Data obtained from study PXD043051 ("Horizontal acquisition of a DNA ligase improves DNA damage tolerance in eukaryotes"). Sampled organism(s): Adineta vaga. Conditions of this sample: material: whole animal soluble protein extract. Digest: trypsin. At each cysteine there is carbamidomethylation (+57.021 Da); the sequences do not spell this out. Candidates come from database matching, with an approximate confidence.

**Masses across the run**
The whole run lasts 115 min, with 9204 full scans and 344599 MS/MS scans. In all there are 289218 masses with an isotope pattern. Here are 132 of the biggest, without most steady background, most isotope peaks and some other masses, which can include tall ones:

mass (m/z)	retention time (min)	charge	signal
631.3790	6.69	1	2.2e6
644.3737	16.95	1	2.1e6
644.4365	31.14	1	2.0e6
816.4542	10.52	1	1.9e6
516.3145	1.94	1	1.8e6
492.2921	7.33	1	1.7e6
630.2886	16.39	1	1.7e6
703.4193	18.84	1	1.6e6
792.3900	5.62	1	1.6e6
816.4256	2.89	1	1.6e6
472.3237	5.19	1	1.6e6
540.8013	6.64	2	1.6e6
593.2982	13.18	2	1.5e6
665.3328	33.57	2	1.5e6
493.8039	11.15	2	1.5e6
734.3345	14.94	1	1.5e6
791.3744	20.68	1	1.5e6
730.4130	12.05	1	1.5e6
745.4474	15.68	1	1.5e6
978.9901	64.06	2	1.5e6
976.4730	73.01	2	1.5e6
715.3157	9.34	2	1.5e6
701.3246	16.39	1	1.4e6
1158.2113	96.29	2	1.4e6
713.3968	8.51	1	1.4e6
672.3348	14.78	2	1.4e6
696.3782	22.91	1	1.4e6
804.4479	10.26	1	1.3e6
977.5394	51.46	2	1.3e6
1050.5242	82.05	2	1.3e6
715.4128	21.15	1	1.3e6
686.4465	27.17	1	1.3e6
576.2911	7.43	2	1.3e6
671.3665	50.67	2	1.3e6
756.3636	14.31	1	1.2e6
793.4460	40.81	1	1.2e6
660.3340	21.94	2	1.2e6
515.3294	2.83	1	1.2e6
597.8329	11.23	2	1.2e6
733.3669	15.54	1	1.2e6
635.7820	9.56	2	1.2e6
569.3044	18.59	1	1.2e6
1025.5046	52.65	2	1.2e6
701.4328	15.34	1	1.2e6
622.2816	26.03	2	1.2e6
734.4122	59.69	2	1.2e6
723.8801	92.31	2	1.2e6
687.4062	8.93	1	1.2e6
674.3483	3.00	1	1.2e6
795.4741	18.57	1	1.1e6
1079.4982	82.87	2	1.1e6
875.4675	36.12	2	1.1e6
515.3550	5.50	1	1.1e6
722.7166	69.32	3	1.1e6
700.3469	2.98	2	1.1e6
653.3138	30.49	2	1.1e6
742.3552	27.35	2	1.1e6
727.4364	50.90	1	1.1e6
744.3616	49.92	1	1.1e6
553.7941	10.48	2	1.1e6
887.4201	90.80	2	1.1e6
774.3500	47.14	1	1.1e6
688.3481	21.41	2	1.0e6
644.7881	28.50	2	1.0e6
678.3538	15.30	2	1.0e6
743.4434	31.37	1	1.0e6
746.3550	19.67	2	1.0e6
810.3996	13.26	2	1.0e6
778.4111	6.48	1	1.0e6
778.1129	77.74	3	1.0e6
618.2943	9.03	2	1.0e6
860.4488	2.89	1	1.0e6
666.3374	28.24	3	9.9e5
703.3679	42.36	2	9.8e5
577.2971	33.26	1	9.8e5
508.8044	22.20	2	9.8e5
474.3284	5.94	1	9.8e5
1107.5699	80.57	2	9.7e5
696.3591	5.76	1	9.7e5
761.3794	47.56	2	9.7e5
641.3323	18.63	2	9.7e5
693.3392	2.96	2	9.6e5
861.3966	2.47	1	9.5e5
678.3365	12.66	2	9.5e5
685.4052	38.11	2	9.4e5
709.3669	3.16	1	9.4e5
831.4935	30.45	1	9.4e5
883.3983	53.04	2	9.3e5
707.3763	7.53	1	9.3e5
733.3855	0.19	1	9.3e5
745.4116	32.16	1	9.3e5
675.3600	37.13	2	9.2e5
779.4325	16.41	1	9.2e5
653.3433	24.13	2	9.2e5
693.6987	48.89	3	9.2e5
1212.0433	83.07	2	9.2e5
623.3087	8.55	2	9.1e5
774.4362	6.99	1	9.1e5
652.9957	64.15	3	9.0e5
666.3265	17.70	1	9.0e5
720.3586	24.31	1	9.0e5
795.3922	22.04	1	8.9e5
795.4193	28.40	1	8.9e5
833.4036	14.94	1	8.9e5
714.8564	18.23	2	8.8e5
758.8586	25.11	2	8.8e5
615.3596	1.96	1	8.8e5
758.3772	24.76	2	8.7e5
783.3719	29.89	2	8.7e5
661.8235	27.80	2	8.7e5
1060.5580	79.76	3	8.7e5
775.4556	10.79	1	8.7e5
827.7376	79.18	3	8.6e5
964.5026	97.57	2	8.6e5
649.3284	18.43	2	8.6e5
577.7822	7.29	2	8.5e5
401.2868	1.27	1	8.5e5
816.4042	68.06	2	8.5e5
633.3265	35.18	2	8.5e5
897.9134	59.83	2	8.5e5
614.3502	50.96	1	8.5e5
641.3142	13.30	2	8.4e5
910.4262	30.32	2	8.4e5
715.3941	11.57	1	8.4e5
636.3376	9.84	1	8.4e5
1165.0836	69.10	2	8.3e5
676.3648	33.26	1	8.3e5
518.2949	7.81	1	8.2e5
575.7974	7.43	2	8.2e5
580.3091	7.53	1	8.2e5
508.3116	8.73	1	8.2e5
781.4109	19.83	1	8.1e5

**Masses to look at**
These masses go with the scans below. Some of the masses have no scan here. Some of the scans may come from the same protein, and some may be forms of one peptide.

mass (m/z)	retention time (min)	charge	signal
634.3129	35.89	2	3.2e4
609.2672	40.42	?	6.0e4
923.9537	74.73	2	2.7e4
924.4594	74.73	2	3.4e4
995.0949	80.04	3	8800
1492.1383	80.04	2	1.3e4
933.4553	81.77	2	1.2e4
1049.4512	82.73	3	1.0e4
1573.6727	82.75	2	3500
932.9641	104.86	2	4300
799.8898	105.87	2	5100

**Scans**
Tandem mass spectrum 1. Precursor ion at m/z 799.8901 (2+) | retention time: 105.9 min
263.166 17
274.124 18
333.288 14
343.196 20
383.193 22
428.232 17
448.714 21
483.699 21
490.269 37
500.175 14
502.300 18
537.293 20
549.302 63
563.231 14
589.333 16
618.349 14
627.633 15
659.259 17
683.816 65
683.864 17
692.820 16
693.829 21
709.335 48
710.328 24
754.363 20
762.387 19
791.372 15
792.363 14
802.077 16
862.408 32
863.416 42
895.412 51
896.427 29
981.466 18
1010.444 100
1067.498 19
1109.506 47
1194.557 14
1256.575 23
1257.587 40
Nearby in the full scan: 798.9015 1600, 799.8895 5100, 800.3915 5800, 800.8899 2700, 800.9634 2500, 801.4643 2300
Peptide call: TIQFVDWCPTGFK
Posterior probability: 0.99
Protein: Tubulin alpha chain (EDS130_LOCUS11318, A0A814BVU2, Adineta ricciae)
Explained peaks: [(343.20, "b3"), (490.27, "b4"), (549.30, "y5"), (589.33, "b5"), (683.82, "y11-H2O 2+"), (692.82, "y11 2+"), (709.34, "y6"), (791.37, "precursor-NH3 2+"), (895.41, "y7"), (1010.44, "y8"), (1109.51, "y9"), (1256.58, "y10")]

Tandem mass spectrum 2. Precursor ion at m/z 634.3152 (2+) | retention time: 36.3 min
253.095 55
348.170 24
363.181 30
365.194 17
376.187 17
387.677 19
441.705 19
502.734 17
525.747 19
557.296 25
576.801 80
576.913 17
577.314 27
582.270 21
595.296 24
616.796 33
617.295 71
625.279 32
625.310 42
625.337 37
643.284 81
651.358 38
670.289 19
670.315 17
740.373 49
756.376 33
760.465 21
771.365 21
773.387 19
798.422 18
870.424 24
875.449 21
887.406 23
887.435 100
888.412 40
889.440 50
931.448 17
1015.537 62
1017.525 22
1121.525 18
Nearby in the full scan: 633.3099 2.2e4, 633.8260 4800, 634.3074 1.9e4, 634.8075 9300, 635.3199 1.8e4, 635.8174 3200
Peptide call: DHKFDLMYAK
Posterior probability: 0.99
Protein: Tubulin alpha chain (EDS130_LOCUS11318, A0A814BVU2, Adineta ricciae)
Explained peaks: [(253.10, "b2"), (363.18, "b3-H2O"), (376.19, "int(FDL)"), (525.75, "b8 2+"), (576.80, "y9 2+"), (625.28, "b5-H2O"), (625.31, "precursor-H2O 2+"), (625.34, "y5"), (643.28, "b5"), (740.37, "y6"), (756.38, "b6"), (870.42, "y7-NH3"), (887.41, "b7"), (887.44, "y7"), (1015.54, "y8"), (1121.53, "b9")]

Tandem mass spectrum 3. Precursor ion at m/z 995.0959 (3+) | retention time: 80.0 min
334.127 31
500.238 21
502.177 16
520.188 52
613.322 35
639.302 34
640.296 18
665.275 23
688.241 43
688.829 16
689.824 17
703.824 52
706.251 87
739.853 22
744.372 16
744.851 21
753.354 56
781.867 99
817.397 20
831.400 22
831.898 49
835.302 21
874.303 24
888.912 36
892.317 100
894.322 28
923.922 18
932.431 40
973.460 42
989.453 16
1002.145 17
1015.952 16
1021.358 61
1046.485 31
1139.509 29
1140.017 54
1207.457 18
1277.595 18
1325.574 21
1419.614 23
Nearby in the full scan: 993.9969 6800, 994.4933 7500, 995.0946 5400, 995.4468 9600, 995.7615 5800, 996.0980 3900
Peptide call: EDLAALEKDYEEVGVDSVEGEGEGEGEE
Posterior probability: 0.99
Protein: Tubulin alpha chain (EDS130_LOCUS11318, A0A814BVU2, Adineta ricciae)
Explained peaks: [(334.13, "y3"), (500.24, "b5"), (502.18, "y5-H2O"), (520.19, "y5"), (613.32, "b6"), (639.30, "b11 2+"), (688.24, "y7-H2O"), (703.82, "b12 2+"), (706.25, "y7"), (744.85, "b13-NH3 2+"), (753.35, "b13 2+"), (781.87, "b14 2+"), (831.40, "b15 2+"), (835.30, "y8"), (874.30, "y9-H2O"), (888.91, "b16 2+"), (892.32, "y9"), (923.92, "b17-NH3 2+"), (932.43, "b17 2+"), (973.46, "b18-NH3 2+"), (1021.36, "y10"), (1046.49, "b19 2+"), (1139.51, "b21 2+"), (1140.02, "b21 2+ M+1"), (1207.46, "y12"), (1277.60, "b11"), (1325.57, "b25 2+")]

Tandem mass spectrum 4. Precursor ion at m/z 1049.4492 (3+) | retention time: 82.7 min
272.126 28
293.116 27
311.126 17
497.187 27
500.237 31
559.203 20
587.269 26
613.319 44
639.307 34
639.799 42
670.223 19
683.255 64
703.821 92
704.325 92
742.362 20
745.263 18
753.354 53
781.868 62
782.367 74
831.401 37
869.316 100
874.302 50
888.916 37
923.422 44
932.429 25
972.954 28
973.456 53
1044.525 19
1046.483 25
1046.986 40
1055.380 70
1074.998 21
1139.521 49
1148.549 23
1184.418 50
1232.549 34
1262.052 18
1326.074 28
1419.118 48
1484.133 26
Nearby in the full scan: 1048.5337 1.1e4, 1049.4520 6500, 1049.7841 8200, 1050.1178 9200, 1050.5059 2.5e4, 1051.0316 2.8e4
Compared with scan 3, this peptide measures about 163.06 Da heavier. Shared peaks include scan 3's b12 2+, b13 2+, b14 2+, b15 2+, b16 2+, b17 2+, b19 2+ and b21 2+. Shifted by that mass: that scan's y3 to 497.19 (y4 here), y5 to 683.26 (y6 here), y7 to 869.32 (y8 here), y9 to 1055.38 (y10 here), y10 to 1184.42 (y11 here).
Peptide call: EDLAALEKDYEEVGVDSVEGEGEGEGEEY
Posterior probability: 0.99
Protein: Tubulin alpha chain (EDS130_LOCUS11318, A0A814BVU2, Adineta ricciae)
Explained peaks: [(272.13, "int(GVD)"), (293.12, "y2-H2O"), (311.13, "y2"), (497.19, "y4"), (500.24, "b5"), (613.32, "b6"), (639.31, "b11 2+"), (683.26, "y6"), (703.82, "b12 2+"), (704.33, "b12 2+ M+1"), (742.36, "b7"), (753.35, "b13 2+"), (781.87, "b14 2+"), (782.37, "b14 2+ M+1"), (831.40, "b15 2+"), (869.32, "y8"), (888.92, "b16 2+"), (923.42, "b17-H2O 2+"), (932.43, "b17 2+"), (972.95, "b18-H2O 2+"), (973.46, "b18-NH3 2+"), (1046.48, "b19 2+"), (1046.99, "b19 2+ M+1"), (1055.38, "y10"), (1075.00, "b20 2+"), (1139.52, "b21 2+"), (1148.55, "b10"), (1184.42, "y11"), (1232.55, "b23 2+")]

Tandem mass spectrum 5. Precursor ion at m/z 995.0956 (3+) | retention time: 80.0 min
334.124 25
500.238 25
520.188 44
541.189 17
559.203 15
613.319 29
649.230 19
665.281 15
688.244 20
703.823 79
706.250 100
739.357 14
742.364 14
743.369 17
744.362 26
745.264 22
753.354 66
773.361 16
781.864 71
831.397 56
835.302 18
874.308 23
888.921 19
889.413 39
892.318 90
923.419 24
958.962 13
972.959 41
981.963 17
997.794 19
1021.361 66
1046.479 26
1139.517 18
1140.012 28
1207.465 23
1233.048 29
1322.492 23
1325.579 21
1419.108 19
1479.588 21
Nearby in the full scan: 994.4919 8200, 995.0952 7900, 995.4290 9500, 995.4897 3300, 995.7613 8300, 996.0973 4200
Same precursor as scan 3 and at about the same time. The peaks in common include that scan's b25 2+, y3, y5, y7, y8, y9, y10 and y12.
Peptide call: EDLAALEKDYEEVGVDSVEGEGEGEGEE
Posterior probability: 0.99
Protein: Tubulin alpha chain (EDS130_LOCUS11318, A0A814BVU2, Adineta ricciae)
Explained peaks: [(334.12, "y3"), (500.24, "b5"), (520.19, "y5"), (613.32, "b6"), (649.23, "y6"), (688.24, "y7-H2O"), (703.82, "b12 2+"), (706.25, "y7"), (742.36, "b7"), (753.35, "b13 2+"), (773.36, "b14-NH3 2+"), (781.86, "b14 2+"), (831.40, "b15 2+"), (835.30, "y8"), (874.31, "y9-H2O"), (888.92, "b16 2+"), (892.32, "y9"), (923.42, "b17-H2O 2+"), (972.96, "b18-H2O 2+"), (981.96, "b18 2+"), (1021.36, "y10"), (1046.48, "b19 2+"), (1139.52, "b21 2+"), (1140.01, "b21 2+ M+1"), (1207.47, "y12"), (1322.49, "y13"), (1325.58, "b25 2+"), (1419.11, "y27-NH3 2+")]

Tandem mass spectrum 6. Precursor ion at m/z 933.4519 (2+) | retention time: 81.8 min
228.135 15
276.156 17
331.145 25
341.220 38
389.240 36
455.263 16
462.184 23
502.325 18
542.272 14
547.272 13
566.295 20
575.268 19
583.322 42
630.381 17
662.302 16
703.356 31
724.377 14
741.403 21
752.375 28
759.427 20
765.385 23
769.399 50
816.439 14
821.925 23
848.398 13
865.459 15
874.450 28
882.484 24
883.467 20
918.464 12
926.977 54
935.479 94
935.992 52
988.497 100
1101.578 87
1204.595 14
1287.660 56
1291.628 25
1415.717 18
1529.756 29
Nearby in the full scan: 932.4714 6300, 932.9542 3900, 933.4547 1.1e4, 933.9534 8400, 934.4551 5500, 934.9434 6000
Peptide call: AVCMLSDTTAIAEAWAR
Posterior probability: 0.90
Protein: Tubulin alpha chain (EDS130_LOCUS11318, A0A814BVU2, Adineta ricciae) (or a close relative)
Explained peaks: [(331.15, "b3"), (462.18, "b4"), (547.27, "a5"), (575.27, "b5"), (662.30, "b6"), (703.36, "y6"), (816.44, "y7"), (848.40, "y15 2+"), (1204.60, "y11"), (1291.63, "y12")]

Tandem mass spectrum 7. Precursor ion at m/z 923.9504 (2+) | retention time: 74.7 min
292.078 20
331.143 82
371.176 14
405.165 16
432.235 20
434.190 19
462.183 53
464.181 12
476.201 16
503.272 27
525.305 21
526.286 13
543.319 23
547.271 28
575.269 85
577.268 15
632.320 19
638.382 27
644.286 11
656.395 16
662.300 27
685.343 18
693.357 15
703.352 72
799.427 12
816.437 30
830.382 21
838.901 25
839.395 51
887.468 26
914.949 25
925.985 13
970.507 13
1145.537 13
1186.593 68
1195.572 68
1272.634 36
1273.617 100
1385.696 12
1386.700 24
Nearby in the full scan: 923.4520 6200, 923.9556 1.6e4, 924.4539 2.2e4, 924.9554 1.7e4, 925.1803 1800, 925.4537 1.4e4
Peptide call: AVCMLSNTT[Dehydrated]AIAEAWAR
Posterior probability: 0.45
Close rivals: AVCMISNTT[Dehydrated]AIAEAWAR (confidence 0.45)
The sequence fits with Ile and with Leu.
Protein: Tubulin alpha chain (EDS130_LOCUS11318, A0A814BVU2, Adineta ricciae)
Explained peaks (first sequence): [(292.08, "int(CM)"), (331.14, "b3"), (405.17, "int(CML)"), (432.24, "y3"), (434.19, "a4"), (462.18, "b4"), (503.27, "y4"), (547.27, "a5"), (575.27, "b5"), (632.32, "y5"), (644.29, "b6-H2O"), (662.30, "b6"), (685.34, "y6-H2O"), (693.36, "y13 2+"), (703.35, "y6"), (816.44, "y7"), (830.38, "y15-NH3 2+"), (838.90, "y15 2+"), (887.47, "y8"), (914.95, "precursor-H2O 2+"), (970.51, "y9"), (1272.63, "y12")]

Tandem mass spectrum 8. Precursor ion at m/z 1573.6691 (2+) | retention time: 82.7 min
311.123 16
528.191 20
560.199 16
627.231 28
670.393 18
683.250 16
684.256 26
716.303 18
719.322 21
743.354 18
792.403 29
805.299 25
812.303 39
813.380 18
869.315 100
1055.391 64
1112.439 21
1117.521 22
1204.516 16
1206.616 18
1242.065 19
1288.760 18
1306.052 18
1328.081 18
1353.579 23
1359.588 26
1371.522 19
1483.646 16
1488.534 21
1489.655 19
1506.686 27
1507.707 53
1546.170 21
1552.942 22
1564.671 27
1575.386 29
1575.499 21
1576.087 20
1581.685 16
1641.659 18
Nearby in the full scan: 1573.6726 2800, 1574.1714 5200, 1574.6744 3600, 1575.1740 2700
The same neutral mass as scan 4, at another charge and at about the same time. Recurring here: that scan's y2, y8 and y10.
Peptide call: EDLAALEKDYEEVGVDSVEGEGEGEGEEY
Posterior probability: 0.90
Protein: Tubulin alpha chain (EDS130_LOCUS11318, A0A814BVU2, Adineta ricciae)
Explained peaks: [(311.12, "y2"), (812.30, "y7"), (869.32, "y8"), (1055.39, "y10"), (1359.59, "y25 2+"), (1564.67, "precursor-H2O 2+"), (1641.66, "y16")]

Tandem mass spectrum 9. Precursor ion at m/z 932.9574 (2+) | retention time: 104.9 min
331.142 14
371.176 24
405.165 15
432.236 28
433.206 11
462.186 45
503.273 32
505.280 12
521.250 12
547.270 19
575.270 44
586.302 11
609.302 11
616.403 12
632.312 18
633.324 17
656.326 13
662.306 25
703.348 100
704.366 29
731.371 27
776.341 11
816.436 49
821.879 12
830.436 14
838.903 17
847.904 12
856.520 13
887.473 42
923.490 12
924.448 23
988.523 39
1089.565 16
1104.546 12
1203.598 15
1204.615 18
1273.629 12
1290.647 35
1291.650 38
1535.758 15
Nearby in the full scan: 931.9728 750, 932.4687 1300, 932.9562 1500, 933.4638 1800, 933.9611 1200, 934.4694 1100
Peptide call: AVCMLSNTTAIAEAWAR
Posterior probability: 0.50
Close rivals: AVCMISNTTAIAEAWAR (confidence 0.50)
The sequence fits with Ile and with Leu.
Protein: Tubulin alpha chain (EDS130_LOCUS11318, A0A814BVU2, Adineta ricciae)
Explained peaks (first sequence): [(331.14, "b3"), (405.17, "int(CML)"), (432.24, "y3"), (462.19, "b4"), (503.27, "y4"), (547.27, "a5"), (575.27, "b5"), (632.31, "y5"), (662.31, "b6"), (703.35, "y6"), (776.34, "b7"), (816.44, "y7"), (838.90, "y15-H2O 2+"), (847.90, "y15 2+"), (887.47, "y8"), (924.45, "precursor-NH3 2+"), (988.52, "y9"), (1089.57, "y10"), (1203.60, "y11"), (1273.63, "y12-NH3"), (1290.65, "y12"), (1291.65, "y12 M+1")]

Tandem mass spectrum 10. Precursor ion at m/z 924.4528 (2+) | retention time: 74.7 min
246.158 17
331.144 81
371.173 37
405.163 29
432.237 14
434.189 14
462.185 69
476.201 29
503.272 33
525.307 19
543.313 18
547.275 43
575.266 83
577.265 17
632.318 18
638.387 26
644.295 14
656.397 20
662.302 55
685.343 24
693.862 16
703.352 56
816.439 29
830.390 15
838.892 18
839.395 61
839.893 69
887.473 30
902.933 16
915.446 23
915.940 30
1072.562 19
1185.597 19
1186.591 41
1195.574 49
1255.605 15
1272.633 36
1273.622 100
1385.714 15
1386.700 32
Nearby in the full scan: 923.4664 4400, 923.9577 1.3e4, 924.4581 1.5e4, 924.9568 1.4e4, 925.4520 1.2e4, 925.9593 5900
Peptide call: AVCMLSDT[Dehydrated]TAIAEAWAR
Posterior probability: 0.35
Close rivals: AVCMLSDTT[Dehydrated]AIAEAWAR (confidence 0.35); AVCMLSD[Dehydrated]TTAIAEAWAR (confidence 0.20)
The fragments leave the site open.
Protein: Tubulin alpha chain (EDS130_LOCUS11318, A0A814BVU2, Adineta ricciae) (or a close relative)
Explained peaks (first sequence): [(246.16, "y2"), (331.14, "b3"), (405.16, "int(CML)"), (432.24, "y3"), (434.19, "a4"), (462.19, "b4"), (503.27, "y4"), (547.28, "a5"), (575.27, "b5"), (632.32, "y5"), (644.30, "b6-H2O"), (662.30, "b6"), (685.34, "y6-H2O"), (693.86, "y13 2+"), (703.35, "y6"), (816.44, "y7"), (830.39, "y15-H2O 2+"), (839.40, "y15 2+"), (839.89, "y15 2+ M+1"), (887.47, "y8"), (915.45, "precursor-H2O 2+"), (915.94, "precursor-NH3 2+"), (1186.59, "y11"), (1255.61, "y12-H2O"), (1273.62, "y12"), (1386.70, "y13")]

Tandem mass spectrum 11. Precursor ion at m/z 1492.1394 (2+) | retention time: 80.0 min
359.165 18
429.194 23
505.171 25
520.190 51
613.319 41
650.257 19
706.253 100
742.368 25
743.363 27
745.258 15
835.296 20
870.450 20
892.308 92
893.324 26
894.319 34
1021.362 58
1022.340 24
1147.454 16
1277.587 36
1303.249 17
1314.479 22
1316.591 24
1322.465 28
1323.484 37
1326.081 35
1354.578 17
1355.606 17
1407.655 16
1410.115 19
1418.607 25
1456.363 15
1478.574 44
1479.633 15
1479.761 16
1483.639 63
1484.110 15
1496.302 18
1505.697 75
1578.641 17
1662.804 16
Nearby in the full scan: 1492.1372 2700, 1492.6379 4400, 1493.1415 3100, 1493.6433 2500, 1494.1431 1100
Same neutral mass as scan 5, at another charge and at about the same time. The peaks in common include scan 5's b6, b7, y5, y7, y8, y9, y10 and y13.
Peptide call: EDLAALEKDYEEVGVDSVEGEGEGEGEE
Posterior probability: 0.90
Protein: Tubulin alpha chain (EDS130_LOCUS11318, A0A814BVU2, Adineta ricciae)
Explained peaks: [(429.19, "b4"), (520.19, "y5"), (613.32, "b6"), (706.25, "y7"), (742.37, "b7"), (835.30, "y8"), (870.45, "b8"), (892.31, "y9"), (1021.36, "y10"), (1277.59, "b11"), (1316.59, "b25-H2O 2+"), (1322.47, "y13"), (1410.12, "b27-NH3 2+"), (1418.61, "b27 2+"), (1478.57, "y15"), (1483.64, "precursor-NH3 2+"), (1505.70, "b13")]

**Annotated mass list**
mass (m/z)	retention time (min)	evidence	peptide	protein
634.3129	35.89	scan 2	DHKFDLMYAK	Tubulin alpha chain (A0A814BVU2)
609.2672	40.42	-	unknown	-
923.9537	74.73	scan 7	AVCMLSNTT[Dehydrated]AIAEAWAR (I or L uncertain)	Tubulin alpha chain (A0A814BVU2)
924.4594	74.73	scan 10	AVCMLSDT[Dehydrated]TAIAEAWAR (site uncertain)	Tubulin alpha chain (A0A814BVU2) (or a close relative)
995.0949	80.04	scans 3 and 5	EDLAALEKDYEEVGVDSVEGEGEGEGEE	Tubulin alpha chain (A0A814BVU2)
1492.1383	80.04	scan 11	EDLAALEKDYEEVGVDSVEGEGEGEGEE	Tubulin alpha chain (A0A814BVU2)
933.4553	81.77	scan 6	AVCMLSDTTAIAEAWAR	Tubulin alpha chain (A0A814BVU2) (or a close relative)
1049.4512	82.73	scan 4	EDLAALEKDYEEVGVDSVEGEGEGEGEEY	Tubulin alpha chain (A0A814BVU2)
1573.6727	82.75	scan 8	EDLAALEKDYEEVGVDSVEGEGEGEGEEY	Tubulin alpha chain (A0A814BVU2)
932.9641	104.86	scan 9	AVCMLSNTTAIAEAWAR (I or L uncertain)	Tubulin alpha chain (A0A814BVU2)
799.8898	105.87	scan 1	TIQFVDWCPTGFK	Tubulin alpha chain (A0A814BVU2)

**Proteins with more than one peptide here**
- Scans 1, 2, 3, 4, 5, 6, 7, 8, 9, 10 and 11: 6 peptides of Tubulin alpha chain (EDS130_LOCUS11318, A0A814BVU2, Adineta ricciae). These scans cover residues 381-393, 415-431, 433-442 and 464-492 of its 492 residues. 1 of the peptides could also come from a close relative.